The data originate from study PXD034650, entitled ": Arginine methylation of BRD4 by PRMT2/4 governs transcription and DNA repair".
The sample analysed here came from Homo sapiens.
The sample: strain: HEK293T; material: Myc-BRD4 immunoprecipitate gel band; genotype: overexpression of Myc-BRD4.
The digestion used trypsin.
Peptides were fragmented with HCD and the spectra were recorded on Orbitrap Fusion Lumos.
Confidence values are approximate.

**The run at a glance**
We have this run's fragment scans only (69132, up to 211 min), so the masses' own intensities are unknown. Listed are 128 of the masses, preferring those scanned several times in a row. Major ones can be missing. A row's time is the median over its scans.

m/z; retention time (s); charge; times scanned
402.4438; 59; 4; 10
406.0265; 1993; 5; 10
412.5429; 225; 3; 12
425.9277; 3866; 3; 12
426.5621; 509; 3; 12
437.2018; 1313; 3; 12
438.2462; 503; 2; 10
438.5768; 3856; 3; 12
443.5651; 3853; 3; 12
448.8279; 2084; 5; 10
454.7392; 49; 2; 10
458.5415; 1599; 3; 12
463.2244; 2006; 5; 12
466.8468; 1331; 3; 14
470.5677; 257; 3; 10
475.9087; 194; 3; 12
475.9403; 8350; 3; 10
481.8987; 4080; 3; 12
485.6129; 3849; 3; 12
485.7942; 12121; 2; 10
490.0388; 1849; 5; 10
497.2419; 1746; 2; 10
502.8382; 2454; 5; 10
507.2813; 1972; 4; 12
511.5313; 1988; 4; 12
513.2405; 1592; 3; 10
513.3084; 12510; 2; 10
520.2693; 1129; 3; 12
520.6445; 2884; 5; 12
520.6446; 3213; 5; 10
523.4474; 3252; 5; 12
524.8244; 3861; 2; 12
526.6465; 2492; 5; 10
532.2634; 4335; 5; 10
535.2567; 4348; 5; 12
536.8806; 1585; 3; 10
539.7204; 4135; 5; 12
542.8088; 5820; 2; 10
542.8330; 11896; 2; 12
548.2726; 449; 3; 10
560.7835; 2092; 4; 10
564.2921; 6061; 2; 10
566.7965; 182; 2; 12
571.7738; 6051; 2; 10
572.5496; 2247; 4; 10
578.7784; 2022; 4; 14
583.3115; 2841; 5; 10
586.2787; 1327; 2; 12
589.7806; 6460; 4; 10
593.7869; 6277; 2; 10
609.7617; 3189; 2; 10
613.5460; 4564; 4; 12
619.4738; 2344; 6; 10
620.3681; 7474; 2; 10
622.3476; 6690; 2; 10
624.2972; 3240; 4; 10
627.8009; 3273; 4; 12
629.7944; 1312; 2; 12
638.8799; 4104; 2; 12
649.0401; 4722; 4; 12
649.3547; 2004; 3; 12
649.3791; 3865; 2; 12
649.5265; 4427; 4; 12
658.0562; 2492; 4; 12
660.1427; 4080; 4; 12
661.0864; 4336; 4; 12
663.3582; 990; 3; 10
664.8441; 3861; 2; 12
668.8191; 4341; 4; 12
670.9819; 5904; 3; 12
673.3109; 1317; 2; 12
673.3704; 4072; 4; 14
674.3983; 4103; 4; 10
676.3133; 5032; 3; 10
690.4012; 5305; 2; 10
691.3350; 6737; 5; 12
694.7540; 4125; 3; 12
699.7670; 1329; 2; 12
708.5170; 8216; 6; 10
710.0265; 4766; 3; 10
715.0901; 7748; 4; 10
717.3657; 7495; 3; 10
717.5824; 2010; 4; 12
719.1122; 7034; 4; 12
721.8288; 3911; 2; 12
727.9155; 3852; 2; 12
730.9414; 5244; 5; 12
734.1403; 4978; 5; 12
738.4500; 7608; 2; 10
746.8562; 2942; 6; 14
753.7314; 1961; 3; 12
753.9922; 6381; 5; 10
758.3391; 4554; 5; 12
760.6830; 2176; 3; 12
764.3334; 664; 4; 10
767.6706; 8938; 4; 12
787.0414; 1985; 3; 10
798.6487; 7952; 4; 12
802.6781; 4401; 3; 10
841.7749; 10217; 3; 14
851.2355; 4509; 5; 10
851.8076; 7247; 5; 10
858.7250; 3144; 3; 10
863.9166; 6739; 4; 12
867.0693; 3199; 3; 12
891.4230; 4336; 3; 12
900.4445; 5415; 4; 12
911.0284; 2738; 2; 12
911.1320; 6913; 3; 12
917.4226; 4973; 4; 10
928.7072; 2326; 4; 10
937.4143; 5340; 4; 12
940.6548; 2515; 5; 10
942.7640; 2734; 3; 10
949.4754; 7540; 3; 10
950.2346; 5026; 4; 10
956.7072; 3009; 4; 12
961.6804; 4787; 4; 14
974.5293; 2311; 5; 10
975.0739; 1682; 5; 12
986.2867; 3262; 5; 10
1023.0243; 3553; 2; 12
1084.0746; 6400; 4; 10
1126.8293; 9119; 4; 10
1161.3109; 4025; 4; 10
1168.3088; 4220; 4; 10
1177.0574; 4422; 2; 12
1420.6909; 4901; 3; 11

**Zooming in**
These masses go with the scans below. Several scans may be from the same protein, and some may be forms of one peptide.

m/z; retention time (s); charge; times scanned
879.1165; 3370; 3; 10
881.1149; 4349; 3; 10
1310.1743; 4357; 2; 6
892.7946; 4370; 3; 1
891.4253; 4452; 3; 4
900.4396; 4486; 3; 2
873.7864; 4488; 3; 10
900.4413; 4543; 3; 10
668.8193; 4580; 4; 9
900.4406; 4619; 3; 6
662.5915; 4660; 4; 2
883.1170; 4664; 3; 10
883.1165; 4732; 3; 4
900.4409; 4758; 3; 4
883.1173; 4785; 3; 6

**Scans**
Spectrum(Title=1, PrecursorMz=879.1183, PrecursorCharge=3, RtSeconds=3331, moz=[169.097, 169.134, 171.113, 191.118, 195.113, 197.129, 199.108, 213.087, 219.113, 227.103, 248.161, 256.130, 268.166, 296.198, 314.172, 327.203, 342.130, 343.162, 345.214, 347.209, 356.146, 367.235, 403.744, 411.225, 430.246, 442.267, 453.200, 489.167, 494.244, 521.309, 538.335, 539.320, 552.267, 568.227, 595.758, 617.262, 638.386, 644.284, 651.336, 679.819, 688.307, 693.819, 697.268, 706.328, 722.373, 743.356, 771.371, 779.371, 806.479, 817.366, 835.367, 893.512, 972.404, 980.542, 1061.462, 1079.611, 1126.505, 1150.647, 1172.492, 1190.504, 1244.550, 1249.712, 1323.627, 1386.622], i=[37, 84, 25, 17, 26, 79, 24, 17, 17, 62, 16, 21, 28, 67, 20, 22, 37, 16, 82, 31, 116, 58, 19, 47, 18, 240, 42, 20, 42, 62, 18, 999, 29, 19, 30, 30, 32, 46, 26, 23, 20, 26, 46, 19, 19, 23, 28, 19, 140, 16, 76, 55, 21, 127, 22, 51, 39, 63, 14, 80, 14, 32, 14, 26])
Best match: FAKM[+15.9949]PDEPEEPVVAVSSPAVPPPTK
Match confidence: 0.99
Source protein: Bromodomain-containing protein 4 (BRD4, O60885)
Peak identities: internal PA (169.097), internal PV-CO (169.134), internal VA (171.113), a2 (191.118), internal PP (195.113), internal PV (197.129), internal PT (199.108), internal PD (213.087), b2 (219.113), internal EP (227.103), y2 (248.161), internal SPA (256.130), internal PAV (268.166), internal PVV (296.198), y3-H2O (327.203), internal PDE (342.130), internal SSPA (343.162), y3 (345.214), b3 (347.209), internal EPE (356.146), internal PVVA (367.235), y8^2+ (403.744), b4-CH4SO (430.246), y4 (442.267), internal PEEP (453.200), internal M[+15.9949]PDE (489.167), b4 (494.244), y5-H2O (521.309), y5 (539.320), internal PEEPV (552.267), internal PDEPE (568.227), b10^2+ (595.758), y6 (638.386), b11^2+ (644.284), internal PEEPVV (651.336), b6-H2O (688.307), b12^2+ (693.819), internal PDEPEE (697.268), b6 (706.328), b13^2+ (743.356), b7-CH4SO (771.371), y8 (806.479), b7 (835.367), y9 (893.512), y10 (980.542), b9 (1061.462), y11 (1079.611), b10-CH4SO (1126.505), y12 (1150.647), b10-H2O (1172.492), b10 (1190.504), y13 (1249.712), b12 (1386.622)

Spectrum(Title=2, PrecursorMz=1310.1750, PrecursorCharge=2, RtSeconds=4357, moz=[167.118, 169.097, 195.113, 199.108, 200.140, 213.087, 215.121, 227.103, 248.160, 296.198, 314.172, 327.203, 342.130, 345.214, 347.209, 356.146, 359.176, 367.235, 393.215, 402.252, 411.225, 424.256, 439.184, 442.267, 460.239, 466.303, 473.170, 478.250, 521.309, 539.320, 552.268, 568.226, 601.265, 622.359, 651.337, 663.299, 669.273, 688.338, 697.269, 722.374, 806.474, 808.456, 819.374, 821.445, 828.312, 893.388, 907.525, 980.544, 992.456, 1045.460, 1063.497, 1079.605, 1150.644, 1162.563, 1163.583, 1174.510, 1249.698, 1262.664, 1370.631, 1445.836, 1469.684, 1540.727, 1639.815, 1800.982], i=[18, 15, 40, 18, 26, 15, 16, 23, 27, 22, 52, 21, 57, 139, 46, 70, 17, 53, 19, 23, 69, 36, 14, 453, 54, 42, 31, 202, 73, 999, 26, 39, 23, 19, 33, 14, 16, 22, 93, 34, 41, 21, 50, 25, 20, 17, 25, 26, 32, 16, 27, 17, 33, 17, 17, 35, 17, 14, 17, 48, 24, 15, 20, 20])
Relative to scan 1, this peptide measures about 16.00 Da lighter. Shared peaks include that scan's y3, y4, y5, y8, y10, y11, y12 and y13. Moved by the same mass: that scan's b4 to 478.250, b7 to 819.374, b9 to 1045.460, b10 to 1174.510, b12 to 1370.631.
Best match: FAKMPDEPEEPVVAVSSPAVPPPTK
Match confidence: 0.99
Source protein: Bromodomain-containing protein 4 (BRD4, O60885)
Peak identities: internal PP-CO (167.118), internal PA (169.097), internal PP (195.113), internal PT (199.108), internal AK (200.140), internal PD (213.087), internal EP (227.103), y2 (248.160), internal PVV (296.198), y3-H2O (327.203), internal PDE (342.130), y3 (345.214), b3 (347.209), internal EPE (356.146), internal PVVA (367.235), internal PPPT (393.215), y4-H2O (424.256), internal PDEP (439.184), y4 (442.267), b4-H2O (460.239), internal PVVAV (466.303), internal MPDE (473.170), b4 (478.250), y5-H2O (521.309), y5 (539.320), internal PEEPV (552.268), internal PDEPE (568.226), internal PEEPVV (651.337), internal PDEPEE (697.269), y8 (806.474), b7 (819.374), y10 (980.544), b9 (1045.460), y11 (1079.605), y12 (1150.644), b10 (1174.510), y13 (1249.698), b12 (1370.631), y15 (1445.836), b13 (1469.684), b14 (1540.727), b15 (1639.815), y18 (1800.982)

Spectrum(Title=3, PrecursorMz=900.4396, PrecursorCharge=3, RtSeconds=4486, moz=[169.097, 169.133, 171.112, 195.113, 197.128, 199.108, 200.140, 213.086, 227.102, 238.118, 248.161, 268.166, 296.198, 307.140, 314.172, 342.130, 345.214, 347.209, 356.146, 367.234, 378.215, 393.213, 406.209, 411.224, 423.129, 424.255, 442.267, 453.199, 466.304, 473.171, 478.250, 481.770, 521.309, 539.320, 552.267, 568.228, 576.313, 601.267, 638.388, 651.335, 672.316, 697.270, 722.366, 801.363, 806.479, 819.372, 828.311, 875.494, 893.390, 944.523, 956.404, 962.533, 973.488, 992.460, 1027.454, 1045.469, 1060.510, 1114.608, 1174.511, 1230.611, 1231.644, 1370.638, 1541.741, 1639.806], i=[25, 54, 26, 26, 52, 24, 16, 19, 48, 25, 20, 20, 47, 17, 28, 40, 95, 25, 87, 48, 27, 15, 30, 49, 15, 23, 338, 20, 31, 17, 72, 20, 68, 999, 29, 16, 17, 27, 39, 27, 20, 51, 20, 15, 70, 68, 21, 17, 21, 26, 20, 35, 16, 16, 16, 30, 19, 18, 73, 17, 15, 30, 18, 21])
Compared with scan 2, the neutral mass is about 79.96 Da heavier. Shared peaks include that scan's b10, b12, b15, y2, y3, y4, y5 and y8. Shifted by that mass: that scan's y10 to 1060.510, y12 to 1230.611.
Best match: FAKMPDEPEEPVVAVSS[+79.9663]PAVPPPTK
Match confidence: 0.95
Source protein: Bromodomain-containing protein 4 (BRD4, O60885)
Peak identities: internal PA (169.097), internal PV-CO (169.133), internal VA (171.112), internal PP (195.113), internal PV (197.128), internal PT (199.108), internal AK (200.140), internal PD (213.086), internal EP (227.102), y2 (248.161), internal PAV (268.166), internal PVV (296.198), internal PDE (342.130), y3 (345.214), b3 (347.209), internal EPE (356.146), internal PVVA (367.234), internal PPPT (393.213), internal SS[+79.9663]PA (423.129), y4-H2O (424.255), y4 (442.267), internal PEEP (453.199), internal PVVAV (466.304), internal MPDE (473.171), b4 (478.250), y10-H3PO4^2+ (481.770), y5-H2O (521.309), y5 (539.320), internal PEEPV (552.267), internal PDEPE (568.228), y6 (638.388), internal PEEPVV (651.335), b6-H2O (672.316), internal PDEPEE (697.270), b7-H2O (801.363), y8 (806.479), b7 (819.372), y9-H3PO4 (875.494), y10-H3PO4 (962.533), b9-H2O (1027.454), b9 (1045.469), y10 (1060.510), b10 (1174.511), y12 (1230.611), b12 (1370.638), b15 (1639.806)

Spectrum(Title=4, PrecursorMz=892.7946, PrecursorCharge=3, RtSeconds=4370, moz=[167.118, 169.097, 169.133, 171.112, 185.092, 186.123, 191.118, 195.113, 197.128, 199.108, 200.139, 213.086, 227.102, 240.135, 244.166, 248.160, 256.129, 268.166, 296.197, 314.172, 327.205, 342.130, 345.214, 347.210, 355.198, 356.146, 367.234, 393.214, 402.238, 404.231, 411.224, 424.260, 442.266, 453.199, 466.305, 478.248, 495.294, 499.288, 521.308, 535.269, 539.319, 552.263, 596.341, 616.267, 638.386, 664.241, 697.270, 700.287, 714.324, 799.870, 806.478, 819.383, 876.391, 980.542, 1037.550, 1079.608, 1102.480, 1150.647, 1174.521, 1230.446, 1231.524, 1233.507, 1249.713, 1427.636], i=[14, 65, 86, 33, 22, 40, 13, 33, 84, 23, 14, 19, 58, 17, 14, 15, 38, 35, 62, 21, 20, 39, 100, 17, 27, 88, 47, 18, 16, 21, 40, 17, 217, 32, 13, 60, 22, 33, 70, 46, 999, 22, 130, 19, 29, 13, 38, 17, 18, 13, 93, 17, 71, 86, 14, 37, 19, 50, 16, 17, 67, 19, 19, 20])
Best match: [+57.0215]-FAKMPDEPEEPVVAVSSPAVPPPTK
Match confidence: 0.25
Other possibilities: FAK[+57.0215]MPDEPEEPVVAVSSPAVPPPTK (0.15); FAKMPD[+57.0215]EPEEPVVAVSSPAVPPPTK (0.10); FAKMPDE[+57.0215]PEEPVVAVSSPAVPPPTK (0.10)
Localization is not certain.
Source protein: Bromodomain-containing protein 4 (BRD4, O60885), if the peptide is right
Peak identities (first sequence): internal PP-CO (167.118), internal PA (169.097), internal PV-CO (169.133), internal VA (171.112), internal SP (185.092), internal PP (195.113), internal PV (197.128), internal PT (199.108), internal AK (200.139), internal PD (213.086), internal EP (227.102), y2 (248.160), internal SPA (256.129), internal PAV (268.166), internal PVV (296.197), y3-H2O (327.205), internal PDE (342.130), y3 (345.214), internal SPAV (355.198), internal EPE (356.146), internal PVVA (367.234), internal PPPT (393.214), b3 (404.231), y4-H2O (424.260), y4 (442.266), internal PEEP (453.199), internal PVVAV (466.305), y5-H2O (521.308), b4 (535.269), y5 (539.319), internal PEEPV (552.263), b10^2+ (616.267), y6 (638.386), internal PDEPEE (697.270), b12^2+ (714.324), y8 (806.478), b7 (876.391), y10 (980.542), y11 (1079.608), b9 (1102.480), y12 (1150.647), b10 (1231.524), y13 (1249.713), b12 (1427.636)

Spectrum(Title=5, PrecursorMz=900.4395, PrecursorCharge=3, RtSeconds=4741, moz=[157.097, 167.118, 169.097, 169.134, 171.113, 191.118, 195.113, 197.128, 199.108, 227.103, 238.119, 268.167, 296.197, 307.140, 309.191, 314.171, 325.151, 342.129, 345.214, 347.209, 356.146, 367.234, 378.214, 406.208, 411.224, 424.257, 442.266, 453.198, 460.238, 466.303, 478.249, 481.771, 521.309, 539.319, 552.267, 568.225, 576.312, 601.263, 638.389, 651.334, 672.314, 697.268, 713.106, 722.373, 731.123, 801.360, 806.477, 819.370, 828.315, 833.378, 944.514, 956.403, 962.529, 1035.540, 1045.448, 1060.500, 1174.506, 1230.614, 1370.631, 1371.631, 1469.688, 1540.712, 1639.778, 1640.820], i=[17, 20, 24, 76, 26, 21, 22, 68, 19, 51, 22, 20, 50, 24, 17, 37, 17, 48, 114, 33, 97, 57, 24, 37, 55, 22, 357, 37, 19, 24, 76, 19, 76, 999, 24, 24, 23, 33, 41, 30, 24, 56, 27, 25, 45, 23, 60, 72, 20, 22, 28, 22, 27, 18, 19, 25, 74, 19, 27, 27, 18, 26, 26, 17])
Same precursor as scan 3, but 4 min later. Shared peaks include scan 3's b12, y3, y4, y5, y6, y8, y10 and y12.
Best match: FAKMPDEPEEPVVAVSS[+79.9663]PAVPPPTK
Match confidence: 0.75
Other possibilities: FAKMPDEPEEPVVAVS[+79.9663]SPAVPPPTK (0.20)
Localization is not certain.
Source protein: Bromodomain-containing protein 4 (BRD4, O60885)
Peak identities (first sequence): internal PP-CO (167.118), internal PA (169.097), internal PV-CO (169.134), internal VA (171.113), a2 (191.118), internal PP (195.113), internal PV (197.128), internal PT (199.108), internal EP (227.103), internal PAV (268.167), internal PVV (296.197), internal PDE (342.129), y3 (345.214), b3 (347.209), internal EPE (356.146), internal PVVA (367.234), y4-H2O (424.257), y4 (442.266), internal PEEP (453.198), b4-H2O (460.238), internal PVVAV (466.303), b4 (478.249), y10-H3PO4^2+ (481.771), y5-H2O (521.309), y5 (539.319), internal PEEPV (552.267), internal PDEPE (568.225), y6 (638.389), internal PEEPVV (651.334), b6-H2O (672.314), internal PDEPEE (697.268), b7-H2O (801.360), y8 (806.477), b7 (819.370), y10-H3PO4 (962.529), y10 (1060.500), b10 (1174.506), y12 (1230.614), b12 (1370.631), b12 isotope (1371.631), b13 (1469.688)

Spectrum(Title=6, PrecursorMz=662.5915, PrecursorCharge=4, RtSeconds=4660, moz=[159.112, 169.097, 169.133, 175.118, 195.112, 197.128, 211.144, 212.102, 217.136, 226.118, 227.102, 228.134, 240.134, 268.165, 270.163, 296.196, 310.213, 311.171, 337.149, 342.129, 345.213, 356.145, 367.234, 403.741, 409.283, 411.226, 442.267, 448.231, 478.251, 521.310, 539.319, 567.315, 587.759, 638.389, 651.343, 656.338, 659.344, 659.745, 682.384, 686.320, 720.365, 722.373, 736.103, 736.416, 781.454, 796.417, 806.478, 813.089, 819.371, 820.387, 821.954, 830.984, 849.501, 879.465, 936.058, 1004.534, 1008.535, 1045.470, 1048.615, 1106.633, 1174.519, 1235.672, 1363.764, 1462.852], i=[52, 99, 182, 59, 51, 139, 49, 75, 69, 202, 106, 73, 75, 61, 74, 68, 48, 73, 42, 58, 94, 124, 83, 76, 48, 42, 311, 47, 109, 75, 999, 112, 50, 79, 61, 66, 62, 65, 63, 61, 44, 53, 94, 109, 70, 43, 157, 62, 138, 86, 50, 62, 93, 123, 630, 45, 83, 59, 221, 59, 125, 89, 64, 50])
Best match: FAKMPDEPEEPVVAVSS[+27.9949]PAVPPPTK
Match confidence: 0.20
Other possibilities: FAKMPDEPEEPVVAVS[+27.9949]SPAVPPPTK (0.20)
Localization is not certain.
Source protein: Bromodomain-containing protein 4 (BRD4, O60885), if the peptide is right
Peak identities (first sequence): internal PAV (268.165), y5^2+ (270.163), internal PVV (296.196), internal PDE (342.129), y3 (345.213), internal EPE (356.145), internal PVVA (367.234), y8^2+ (403.741), y4 (442.267), b4 (478.251), y5-H2O (521.310), y5 (539.319), b10^2+ (587.759), y6 (638.389), y8 (806.478), b7 (819.371), y10 (1008.535), b9 (1045.470), b10 (1174.519)

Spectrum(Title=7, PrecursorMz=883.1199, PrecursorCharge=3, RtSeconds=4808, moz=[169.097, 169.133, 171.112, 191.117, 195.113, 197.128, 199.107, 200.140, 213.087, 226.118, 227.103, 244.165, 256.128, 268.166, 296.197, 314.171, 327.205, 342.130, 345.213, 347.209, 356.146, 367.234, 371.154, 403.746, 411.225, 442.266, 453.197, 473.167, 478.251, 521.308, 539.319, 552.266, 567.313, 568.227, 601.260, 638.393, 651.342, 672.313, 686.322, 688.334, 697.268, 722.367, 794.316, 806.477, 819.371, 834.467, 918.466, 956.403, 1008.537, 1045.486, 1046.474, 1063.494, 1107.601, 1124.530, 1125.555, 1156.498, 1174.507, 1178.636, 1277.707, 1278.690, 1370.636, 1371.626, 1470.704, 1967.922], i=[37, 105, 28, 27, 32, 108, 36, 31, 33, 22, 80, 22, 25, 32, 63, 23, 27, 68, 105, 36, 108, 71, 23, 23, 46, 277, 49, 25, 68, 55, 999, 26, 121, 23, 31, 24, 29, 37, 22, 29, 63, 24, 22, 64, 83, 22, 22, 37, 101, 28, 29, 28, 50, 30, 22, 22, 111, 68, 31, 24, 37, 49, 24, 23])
Best match: FAKMPDEPEEPVVAVSS[+27.9949]PAVPPPTK
Match confidence: 0.45
Other possibilities: FAKMPDEPEEPVVAVS[+27.9949]SPAVPPPTK (0.40)
Localization is not certain.
Source protein: Bromodomain-containing protein 4 (BRD4, O60885)
Peak identities (first sequence): internal PA (169.097), internal PV-CO (169.133), internal VA (171.112), a2 (191.117), internal PP (195.113), internal PV (197.128), internal PT (199.107), internal AK (200.140), internal PD (213.087), internal EP (227.103), internal PAV (268.166), internal PVV (296.197), y3-H2O (327.205), internal PDE (342.130), y3 (345.213), b3 (347.209), internal EPE (356.146), internal PVVA (367.234), internal SS[+27.9949]PA (371.154), y8^2+ (403.746), y4 (442.266), internal PEEP (453.197), internal MPDE (473.167), b4 (478.251), y5-H2O (521.308), y5 (539.319), internal PEEPV (552.266), internal PDEPE (568.227), y6 (638.393), b6-H2O (672.313), internal PDEPEE (697.268), y8 (806.477), b7 (819.371), y10 (1008.537), y11 (1107.601), b10-H2O (1156.498), b10 (1174.507), y12 (1178.636), y13 (1277.707), b12 (1370.636)

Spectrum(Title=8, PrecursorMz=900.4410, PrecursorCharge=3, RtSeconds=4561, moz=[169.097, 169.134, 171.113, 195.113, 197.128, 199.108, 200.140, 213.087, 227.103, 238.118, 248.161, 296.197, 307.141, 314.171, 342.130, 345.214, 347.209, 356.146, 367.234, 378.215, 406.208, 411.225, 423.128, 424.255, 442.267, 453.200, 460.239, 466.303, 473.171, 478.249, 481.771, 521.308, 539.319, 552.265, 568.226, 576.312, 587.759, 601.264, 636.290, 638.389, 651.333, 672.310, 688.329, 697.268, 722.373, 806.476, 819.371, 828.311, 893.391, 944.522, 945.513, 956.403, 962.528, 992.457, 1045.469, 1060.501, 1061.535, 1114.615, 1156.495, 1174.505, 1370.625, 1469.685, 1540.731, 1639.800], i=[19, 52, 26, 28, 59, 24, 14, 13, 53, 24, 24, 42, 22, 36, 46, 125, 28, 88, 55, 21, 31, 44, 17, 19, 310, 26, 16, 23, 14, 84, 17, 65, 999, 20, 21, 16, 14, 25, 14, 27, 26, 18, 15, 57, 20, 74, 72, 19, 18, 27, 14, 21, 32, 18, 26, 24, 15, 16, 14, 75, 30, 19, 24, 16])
The same precursor as scan 3. Shared peaks include scan 3's b15, y2, y3, y4, y5, y6, y8 and y10.
Best match: FAKMPDEPEEPVVAVSS[+79.9663]PAVPPPTK
Match confidence: 0.80
Other possibilities: FAKMPDEPEEPVVAVS[+79.9663]SPAVPPPTK (0.20)
Localization is not certain.
Source protein: Bromodomain-containing protein 4 (BRD4, O60885)
Peak identities (first sequence): internal PA (169.097), internal PV-CO (169.134), internal VA (171.113), internal PP (195.113), internal PV (197.128), internal PT (199.108), internal AK (200.140), internal PD (213.087), internal EP (227.103), y2 (248.161), internal PVV (296.197), internal PDE (342.130), y3 (345.214), b3 (347.209), internal EPE (356.146), internal PVVA (367.234), internal SS[+79.9663]PA (423.128), y4-H2O (424.255), y4 (442.267), internal PEEP (453.200), b4-H2O (460.239), internal PVVAV (466.303), internal MPDE (473.171), b4 (478.249), y10-H3PO4^2+ (481.771), y5-H2O (521.308), y5 (539.319), internal PEEPV (552.265), internal PDEPE (568.226), b10^2+ (587.759), b11^2+ (636.290), y6 (638.389), internal PEEPVV (651.333), b6-H2O (672.310), internal PDEPEE (697.268), y8 (806.476), b7 (819.371), y10-H3PO4 (962.528), b9 (1045.469), y10 (1060.501), b10-H2O (1156.495), b10 (1174.505), b12 (1370.625), b13 (1469.685), b14 (1540.731), b15 (1639.800)

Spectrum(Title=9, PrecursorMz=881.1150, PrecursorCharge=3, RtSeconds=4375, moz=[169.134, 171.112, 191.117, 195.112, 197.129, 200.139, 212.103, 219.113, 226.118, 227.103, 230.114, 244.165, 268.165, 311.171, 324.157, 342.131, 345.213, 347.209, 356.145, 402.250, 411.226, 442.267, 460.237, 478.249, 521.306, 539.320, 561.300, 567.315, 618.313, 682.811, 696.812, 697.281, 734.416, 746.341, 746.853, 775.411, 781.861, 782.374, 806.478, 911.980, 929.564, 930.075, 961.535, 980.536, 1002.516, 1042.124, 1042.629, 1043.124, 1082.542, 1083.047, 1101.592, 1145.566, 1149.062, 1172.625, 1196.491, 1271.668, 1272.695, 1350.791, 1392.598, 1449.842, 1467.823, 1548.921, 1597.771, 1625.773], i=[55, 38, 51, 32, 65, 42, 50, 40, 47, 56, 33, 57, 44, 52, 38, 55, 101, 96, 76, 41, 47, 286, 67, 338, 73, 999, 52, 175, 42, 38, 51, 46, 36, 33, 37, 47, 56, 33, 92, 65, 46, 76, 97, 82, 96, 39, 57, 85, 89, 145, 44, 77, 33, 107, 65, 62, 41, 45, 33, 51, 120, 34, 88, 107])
Against scan 2, the neutral mass is about 21.99 Da heavier. The peaks in common include scan 2's b3, b4, y3, y4, y5, y8 and y10. Moved by the same mass: that scan's b10 to 1196.491, b12 to 1392.598.
Best match: FAKMPDEPEEPVVAVSSPAVPPPTK plus a sodium ion in place of a proton (+21.982 Da), site not determined
Match confidence: 0.90
Source protein: Bromodomain-containing protein 4 (BRD4, O60885)
Peak identities: internal PV-CO (169.134), internal VA (171.112), a2 (191.117), internal PP (195.112), internal PV (197.129), internal AK (200.139), b2 (219.113), internal EP (227.103), internal PAV (268.165), internal PDE (342.131), y3 (345.213), b3 (347.209), y4 (442.267), b4-H2O (460.237), b4 (478.249), y5-H2O (521.306), y5 (539.320), y12-NH3^2+ (567.315), b12^2+ (696.812), b13^2+ (746.341), b14^2+ (781.861), y8 (806.478), y18^2+ (911.980), y10 (980.536), y21^2+ (1082.542), y21^2+ isotope (1083.047), b22^2+ (1149.062), b10 (1196.491), b12 (1392.598)

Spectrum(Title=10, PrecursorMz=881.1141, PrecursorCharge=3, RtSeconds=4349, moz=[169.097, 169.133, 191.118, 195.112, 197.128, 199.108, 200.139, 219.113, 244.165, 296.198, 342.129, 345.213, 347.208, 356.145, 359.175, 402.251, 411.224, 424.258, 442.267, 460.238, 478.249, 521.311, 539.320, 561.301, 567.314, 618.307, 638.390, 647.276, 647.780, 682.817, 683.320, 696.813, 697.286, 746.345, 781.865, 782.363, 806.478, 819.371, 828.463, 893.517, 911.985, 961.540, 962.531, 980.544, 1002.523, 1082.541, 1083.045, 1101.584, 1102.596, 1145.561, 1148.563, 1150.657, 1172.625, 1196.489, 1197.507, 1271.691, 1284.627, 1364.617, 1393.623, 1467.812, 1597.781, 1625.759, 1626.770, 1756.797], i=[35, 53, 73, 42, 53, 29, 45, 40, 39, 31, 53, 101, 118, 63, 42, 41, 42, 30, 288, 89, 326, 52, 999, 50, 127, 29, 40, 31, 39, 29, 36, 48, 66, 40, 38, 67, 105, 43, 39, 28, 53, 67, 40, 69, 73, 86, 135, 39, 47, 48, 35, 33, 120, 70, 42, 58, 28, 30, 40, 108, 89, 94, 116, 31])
Same precursor as scan 9 and at about the same time. The peaks in common include that scan's b14^2+, y3, y4, y5, y8, y10, y18^2+ and y21^2+.
Best match: FAKMPDEPEEPVVAVSSPAVPPPTK with a sodium ion in place of a proton (+21.982 Da) (unlocalised)
Match confidence: 0.90
Source protein: Bromodomain-containing protein 4 (BRD4, O60885)
Peak identities: internal PA (169.097), internal PV-CO (169.133), a2 (191.118), internal PP (195.112), internal PV (197.128), internal PT (199.108), internal AK (200.139), b2 (219.113), internal PVV (296.198), internal PDE (342.129), y3 (345.213), b3 (347.208), y4-H2O (424.258), y4 (442.267), b4-H2O (460.238), b4 (478.249), y5-H2O (521.311), y5 (539.320), y12-NH3^2+ (567.314), y6 (638.390), b11^2+ (647.276), b11^2+ isotope (647.780), b12^2+ (696.813), b13^2+ (746.345), b14^2+ (781.865), b14^2+ isotope (782.363), y8 (806.478), b7 (819.371), y9 (893.517), y18^2+ (911.985), y10-H2O (962.531), y10 (980.544), y21^2+ (1082.541), y21^2+ isotope (1083.045), y12 (1150.657), b10 (1196.489)

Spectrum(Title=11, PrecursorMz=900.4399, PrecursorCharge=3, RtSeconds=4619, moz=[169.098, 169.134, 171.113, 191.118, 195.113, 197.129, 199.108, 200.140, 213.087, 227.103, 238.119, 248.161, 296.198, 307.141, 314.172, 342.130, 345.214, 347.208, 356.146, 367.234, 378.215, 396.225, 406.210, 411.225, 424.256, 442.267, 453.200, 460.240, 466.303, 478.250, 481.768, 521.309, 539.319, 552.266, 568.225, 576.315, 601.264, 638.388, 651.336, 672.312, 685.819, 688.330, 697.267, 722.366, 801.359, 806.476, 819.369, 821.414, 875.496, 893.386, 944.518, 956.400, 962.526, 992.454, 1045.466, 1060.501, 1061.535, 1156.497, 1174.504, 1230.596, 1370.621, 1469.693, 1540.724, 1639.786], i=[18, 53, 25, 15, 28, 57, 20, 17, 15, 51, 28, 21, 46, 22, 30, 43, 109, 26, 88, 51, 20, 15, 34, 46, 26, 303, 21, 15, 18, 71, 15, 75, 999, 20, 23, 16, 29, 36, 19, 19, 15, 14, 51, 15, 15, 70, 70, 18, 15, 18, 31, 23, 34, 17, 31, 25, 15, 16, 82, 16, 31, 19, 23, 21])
Same precursor as scan 3, but 2 min later. Recurring here: scan 3's y2, y3, y4, y5, y6, y8, y10 and y12.
Best match: FAKMPDEPEEPVVAVSS[+79.9663]PAVPPPTK
Match confidence: 0.90
Other possibilities: FAKMPDEPEEPVVAVS[+79.9663]SPAVPPPTK (0.10)
Localization is not certain.
Source protein: Bromodomain-containing protein 4 (BRD4, O60885)
Peak identities (first sequence): internal PA (169.098), internal PV-CO (169.134), internal VA (171.113), a2 (191.118), internal PP (195.113), internal PV (197.129), internal PT (199.108), internal AK (200.140), internal PD (213.087), internal EP (227.103), y2 (248.161), internal PVV (296.198), internal PDE (342.130), y3 (345.214), b3 (347.208), internal EPE (356.146), internal PVVA (367.234), y4-H2O (424.256), y4 (442.267), internal PEEP (453.200), b4-H2O (460.240), internal PVVAV (466.303), b4 (478.250), y10-H3PO4^2+ (481.768), y5-H2O (521.309), y5 (539.319), internal PEEPV (552.266), internal PDEPE (568.225), y6 (638.388), internal PEEPVV (651.336), b6-H2O (672.312), b12^2+ (685.819), internal PDEPEE (697.267), b7-H2O (801.359), y8 (806.476), b7 (819.369), y9-H3PO4 (875.496), y10-H3PO4 (962.526), b9 (1045.466), y10 (1060.501), b10-H2O (1156.497), b10 (1174.504), y12 (1230.596), b12 (1370.621), b13 (1469.693), b14 (1540.724), b15 (1639.786)

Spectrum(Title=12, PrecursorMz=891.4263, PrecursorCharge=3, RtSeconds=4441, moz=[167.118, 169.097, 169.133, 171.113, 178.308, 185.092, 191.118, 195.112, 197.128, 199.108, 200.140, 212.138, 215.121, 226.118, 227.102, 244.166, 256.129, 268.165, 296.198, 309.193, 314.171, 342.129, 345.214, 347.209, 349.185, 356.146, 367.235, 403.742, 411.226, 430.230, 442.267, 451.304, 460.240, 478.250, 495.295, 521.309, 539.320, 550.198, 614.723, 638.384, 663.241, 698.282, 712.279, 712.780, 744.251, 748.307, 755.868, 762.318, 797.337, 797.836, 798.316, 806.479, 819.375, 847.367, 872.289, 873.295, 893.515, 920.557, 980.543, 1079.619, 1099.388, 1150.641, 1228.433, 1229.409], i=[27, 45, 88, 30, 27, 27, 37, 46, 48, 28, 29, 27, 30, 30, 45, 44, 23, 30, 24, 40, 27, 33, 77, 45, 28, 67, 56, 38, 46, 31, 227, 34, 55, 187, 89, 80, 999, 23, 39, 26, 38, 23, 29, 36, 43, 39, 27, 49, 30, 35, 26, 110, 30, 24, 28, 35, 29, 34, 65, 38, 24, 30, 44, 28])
Compared with scan 2, this peptide measures about 52.92 Da heavier. Recurring here: scan 2's b7, y3, y4, y5, y8, y10, y11 and y12.
Best match: FAKMPDEPEEPVVAVSSPAVPPPTK plus an iron(III) ion in place of three protons (+52.911 Da), site not determined
Match confidence: 0.90
Source protein: Bromodomain-containing protein 4 (BRD4, O60885)
Peak identities: internal PP-CO (167.118), internal PA (169.097), internal PV-CO (169.133), internal VA (171.113), internal SP (185.092), a2 (191.118), internal PP (195.112), internal PV (197.128), internal PT (199.108), internal AK (200.140), internal EP (227.102), internal SPA (256.129), internal PAV (268.165), internal PVV (296.198), internal PDE (342.129), y3 (345.214), b3 (347.209), internal PVVA (367.235), y8^2+ (403.742), y4 (442.267), b4-H2O (460.240), b4 (478.250), y5-H2O (521.309), y5 (539.320), y6 (638.384), b12^2+ (712.279), b12^2+ isotope (712.780), b14^2+ (797.337), b14^2+ isotope (797.836), y8 (806.479), b7 (819.375), y9 (893.515), y10 (980.543), y11 (1079.619), y12 (1150.641)

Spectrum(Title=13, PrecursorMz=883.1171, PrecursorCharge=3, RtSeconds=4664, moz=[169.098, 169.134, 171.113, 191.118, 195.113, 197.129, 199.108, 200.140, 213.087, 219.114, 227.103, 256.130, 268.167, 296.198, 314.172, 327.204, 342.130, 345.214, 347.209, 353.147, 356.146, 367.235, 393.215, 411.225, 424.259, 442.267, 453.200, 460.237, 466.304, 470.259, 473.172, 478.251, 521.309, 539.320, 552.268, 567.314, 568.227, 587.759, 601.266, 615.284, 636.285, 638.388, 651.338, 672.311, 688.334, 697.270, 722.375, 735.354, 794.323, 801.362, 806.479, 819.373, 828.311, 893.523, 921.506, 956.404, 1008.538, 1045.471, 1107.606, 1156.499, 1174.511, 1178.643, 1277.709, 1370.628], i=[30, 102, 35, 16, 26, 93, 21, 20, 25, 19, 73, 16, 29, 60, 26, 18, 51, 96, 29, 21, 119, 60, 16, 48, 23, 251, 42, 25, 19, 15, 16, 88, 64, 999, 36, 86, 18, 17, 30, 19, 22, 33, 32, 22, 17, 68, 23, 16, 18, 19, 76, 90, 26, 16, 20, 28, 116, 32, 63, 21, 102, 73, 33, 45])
Against scan 2, the neutral mass is about 27.99 Da heavier. Recurring here: that scan's b7, b9, b10, b12, y3, y4, y5 and y8. Shifted by that mass: that scan's y10 to 1008.538, y11 to 1107.606, y12 to 1178.643, y13 to 1277.709.
Best match: FAKMPDEPEEPVVAVSS[+27.9949]PAVPPPTK
Match confidence: 0.70
Other possibilities: FAKMPDEPEEPVVAVS[+27.9949]SPAVPPPTK (0.15)
Localization is not certain.
Source protein: Bromodomain-containing protein 4 (BRD4, O60885)
Peak identities (first sequence): internal PA (169.098), internal PV-CO (169.134), internal VA (171.113), a2 (191.118), internal PP (195.113), internal PV (197.129), internal PT (199.108), internal AK (200.140), internal PD (213.087), b2 (219.114), internal EP (227.103), internal PAV (268.167), internal PVV (296.198), y3-H2O (327.204), internal PDE (342.130), y3 (345.214), b3 (347.209), internal EPE (356.146), internal PVVA (367.235), internal PPPT (393.215), y4-H2O (424.259), y4 (442.267), internal PEEP (453.200), b4-H2O (460.237), internal PVVAV (466.304), internal MPDE (473.172), b4 (478.251), y5-H2O (521.309), y5 (539.320), internal PEEPV (552.268), internal PDEPE (568.227), b10^2+ (587.759), b11^2+ (636.285), y6 (638.388), internal PEEPVV (651.338), internal PDEPEE (697.270), b13^2+ (735.354), b7-H2O (801.362), y8 (806.479), b7 (819.373), y9 (921.506), y10 (1008.538), b9 (1045.471), y11 (1107.606), b10-H2O (1156.499), b10 (1174.511), y12 (1178.643), y13 (1277.709), b12 (1370.628)

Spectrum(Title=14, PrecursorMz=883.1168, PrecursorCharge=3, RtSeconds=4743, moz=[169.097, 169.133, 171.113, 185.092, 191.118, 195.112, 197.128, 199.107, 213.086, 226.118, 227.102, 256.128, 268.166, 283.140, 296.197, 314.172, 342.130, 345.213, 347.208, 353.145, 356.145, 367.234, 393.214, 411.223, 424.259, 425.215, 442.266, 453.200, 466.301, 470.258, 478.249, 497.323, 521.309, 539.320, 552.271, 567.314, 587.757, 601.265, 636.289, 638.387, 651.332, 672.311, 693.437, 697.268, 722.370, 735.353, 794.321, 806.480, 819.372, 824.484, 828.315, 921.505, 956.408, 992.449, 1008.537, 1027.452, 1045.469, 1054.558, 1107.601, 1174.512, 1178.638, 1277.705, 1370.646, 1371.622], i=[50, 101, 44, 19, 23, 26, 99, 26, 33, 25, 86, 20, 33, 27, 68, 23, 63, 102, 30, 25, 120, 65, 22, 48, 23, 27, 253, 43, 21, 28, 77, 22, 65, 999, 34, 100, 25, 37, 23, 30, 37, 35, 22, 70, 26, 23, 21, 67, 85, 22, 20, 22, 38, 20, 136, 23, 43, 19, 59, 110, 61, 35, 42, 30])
Against scan 2, the neutral mass is about 27.99 Da heavier. Shared peaks include scan 2's b4, b7, b9, b10, y3, y4, y5 and y8. Shifted by that mass: that scan's y10 to 1008.537, y11 to 1107.601, y12 to 1178.638, y13 to 1277.705.
Best match: FAKMPDEPEEPVVAVSS[+27.9949]PAVPPPTK
Match confidence: 0.85
Source protein: Bromodomain-containing protein 4 (BRD4, O60885)
Peak identities: internal PA (169.097), internal PV-CO (169.133), internal VA (171.113), internal PD-CO (185.092), a2 (191.118), internal PP (195.112), internal PV (197.128), internal PT (199.107), internal PD (213.086), internal EP (227.102), internal PAV (268.166), internal PVV (296.197), internal PDE (342.130), y3 (345.213), b3 (347.208), internal EPE (356.145), internal PVVA (367.234), internal PPPT (393.214), y4-H2O (424.259), y4 (442.266), internal PEEP (453.200), internal PVVAV (466.301), b4 (478.249), y5-H2O (521.309), y5 (539.320), internal PEEPV (552.271), b10^2+ (587.757), b11^2+ (636.289), y6 (638.387), internal PEEPVV (651.332), internal PDEPEE (697.268), b13^2+ (735.353), y8 (806.480), b7 (819.372), y9 (921.505), y10 (1008.537), b9-H2O (1027.452), b9 (1045.469), y11 (1107.601), b10 (1174.512), y12 (1178.638), y13 (1277.705)

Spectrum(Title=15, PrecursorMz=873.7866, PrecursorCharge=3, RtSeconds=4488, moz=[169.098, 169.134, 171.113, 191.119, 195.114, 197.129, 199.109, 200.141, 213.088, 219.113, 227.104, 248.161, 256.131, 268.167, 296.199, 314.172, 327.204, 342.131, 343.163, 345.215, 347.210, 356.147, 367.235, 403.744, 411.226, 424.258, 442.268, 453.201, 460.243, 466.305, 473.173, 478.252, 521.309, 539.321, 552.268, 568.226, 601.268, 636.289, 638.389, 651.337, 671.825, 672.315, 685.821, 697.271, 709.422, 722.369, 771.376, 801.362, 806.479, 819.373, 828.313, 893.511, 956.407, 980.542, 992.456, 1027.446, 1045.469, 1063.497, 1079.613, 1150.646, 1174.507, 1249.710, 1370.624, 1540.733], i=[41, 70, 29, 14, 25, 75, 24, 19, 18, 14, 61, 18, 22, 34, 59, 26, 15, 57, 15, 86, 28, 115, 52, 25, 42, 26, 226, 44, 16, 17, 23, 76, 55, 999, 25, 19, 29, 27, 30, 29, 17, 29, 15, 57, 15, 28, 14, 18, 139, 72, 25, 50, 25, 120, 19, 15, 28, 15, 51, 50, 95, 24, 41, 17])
Same neutral mass as scan 2, in a different charge state, but 2 min later. The peaks in common include scan 2's y3, y4, y5, y8, y10, y11, y12 and y13.
Best match: FAKMPDEPEEPVVAVSSPAVPPPTK
Match confidence: 0.99
Source protein: Bromodomain-containing protein 4 (BRD4, O60885)
Peak identities: internal PA (169.098), internal PV-CO (169.134), internal VA (171.113), a2 (191.119), internal PP (195.114), internal PV (197.129), internal PT (199.109), internal AK (200.141), internal PD (213.088), b2 (219.113), internal EP (227.104), y2 (248.161), internal SPA (256.131), internal PAV (268.167), internal PVV (296.199), y3-H2O (327.204), internal PDE (342.131), internal SSPA (343.163), y3 (345.215), b3 (347.210), internal EPE (356.147), internal PVVA (367.235), y8^2+ (403.744), y4-H2O (424.258), y4 (442.268), internal PEEP (453.201), b4-H2O (460.243), internal PVVAV (466.305), internal MPDE (473.173), b4 (478.252), y5-H2O (521.309), y5 (539.321), internal PEEPV (552.268), internal PDEPE (568.226), b11^2+ (636.289), y6 (638.389), internal PEEPVV (651.337), b6-H2O (672.315), b12^2+ (685.821), internal PDEPEE (697.271), y7 (709.422), b7-H2O (801.362), y8 (806.479), b7 (819.373), y9 (893.511), y10 (980.542), b9-H2O (1027.446), b9 (1045.469), y11 (1079.613), y12 (1150.646), b10 (1174.507), y13 (1249.710), b12 (1370.624), b14 (1540.733)

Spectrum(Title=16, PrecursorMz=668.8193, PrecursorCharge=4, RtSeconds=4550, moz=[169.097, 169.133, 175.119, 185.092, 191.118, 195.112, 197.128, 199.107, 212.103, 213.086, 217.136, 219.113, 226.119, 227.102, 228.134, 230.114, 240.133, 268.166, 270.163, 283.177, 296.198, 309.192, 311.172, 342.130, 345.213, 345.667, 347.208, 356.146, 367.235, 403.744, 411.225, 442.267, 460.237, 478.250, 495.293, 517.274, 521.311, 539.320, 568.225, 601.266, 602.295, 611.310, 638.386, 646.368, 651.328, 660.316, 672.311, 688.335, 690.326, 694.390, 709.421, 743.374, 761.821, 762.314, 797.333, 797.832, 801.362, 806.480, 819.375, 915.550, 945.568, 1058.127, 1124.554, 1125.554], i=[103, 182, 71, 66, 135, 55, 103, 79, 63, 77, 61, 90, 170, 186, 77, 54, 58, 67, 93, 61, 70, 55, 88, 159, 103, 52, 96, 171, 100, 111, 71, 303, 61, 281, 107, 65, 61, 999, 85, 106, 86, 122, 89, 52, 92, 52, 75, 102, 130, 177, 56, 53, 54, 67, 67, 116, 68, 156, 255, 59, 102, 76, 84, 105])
The same neutral mass as scan 12, at another charge, but 2 min later. Shared peaks include scan 12's b7, b14^2+, y3, y4, y5, y6, y8 and y8^2+.
Best match: FAKMPDEPEEPVVAVSSPAVPPPTK plus an iron(III) ion in place of three protons (+52.911 Da), site not determined
Match confidence: 0.90
Source protein: Bromodomain-containing protein 4 (BRD4, O60885)
Peak identities: internal PA (169.097), internal PV-CO (169.133), internal SP (185.092), a2 (191.118), internal PP (195.112), internal PV (197.128), internal PT (199.107), internal PD (213.086), b2 (219.113), internal EP (227.102), internal PAV (268.166), y5^2+ (270.163), internal PVV (296.198), internal PDE (342.130), y3 (345.213), b6^2+ (345.667), b3 (347.208), internal PVVA (367.235), y8^2+ (403.744), y4 (442.267), b4-H2O (460.237), b4 (478.250), y5-H2O (521.311), y5 (539.320), y6 (638.386), b6-H2O (672.311), b6 (690.326), y7 (709.421), b13^2+ (761.821), b14^2+ (797.333), b14^2+ isotope (797.832), b7-H2O (801.362), y8 (806.480), b7 (819.375)

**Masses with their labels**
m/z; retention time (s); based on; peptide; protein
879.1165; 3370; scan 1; FAKM[+15.9949]PDEPEEPVVAVSSPAVPPPTK; BRD4
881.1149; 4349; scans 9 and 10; FAKMPDEPEEPVVAVSSPAVPPPTK, carrying a sodium ion in place of a proton (+21.982 Da) at an undetermined site; BRD4
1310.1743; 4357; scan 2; FAKMPDEPEEPVVAVSSPAVPPPTK; BRD4
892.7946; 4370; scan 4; [+57.0215]-FAKMPDEPEEPVVAVSSPAVPPPTK (only a guess); BRD4, if the peptide is right
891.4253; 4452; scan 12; FAKMPDEPEEPVVAVSSPAVPPPTK plus an iron(III) ion in place of three protons (+52.911 Da), site not determined; BRD4
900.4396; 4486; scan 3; FAKMPDEPEEPVVAVSS[+79.9663]PAVPPPTK; BRD4
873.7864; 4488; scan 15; FAKMPDEPEEPVVAVSSPAVPPPTK; BRD4
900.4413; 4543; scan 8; FAKMPDEPEEPVVAVSS[+79.9663]PAVPPPTK (site uncertain); BRD4
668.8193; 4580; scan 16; FAKMPDEPEEPVVAVSSPAVPPPTK plus an iron(III) ion in place of three protons (+52.911 Da), site not determined; BRD4
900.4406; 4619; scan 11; FAKMPDEPEEPVVAVSS[+79.9663]PAVPPPTK (site uncertain); BRD4
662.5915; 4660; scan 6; FAKMPDEPEEPVVAVSS[+27.9949]PAVPPPTK (only a guess); BRD4, if the peptide is right
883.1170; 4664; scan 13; FAKMPDEPEEPVVAVSS[+27.9949]PAVPPPTK (site uncertain); BRD4
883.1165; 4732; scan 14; FAKMPDEPEEPVVAVSS[+27.9949]PAVPPPTK; BRD4
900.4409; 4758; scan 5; FAKMPDEPEEPVVAVSS[+79.9663]PAVPPPTK (site uncertain); BRD4
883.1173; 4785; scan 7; FAKMPDEPEEPVVAVSS[+27.9949]PAVPPPTK (site uncertain); BRD4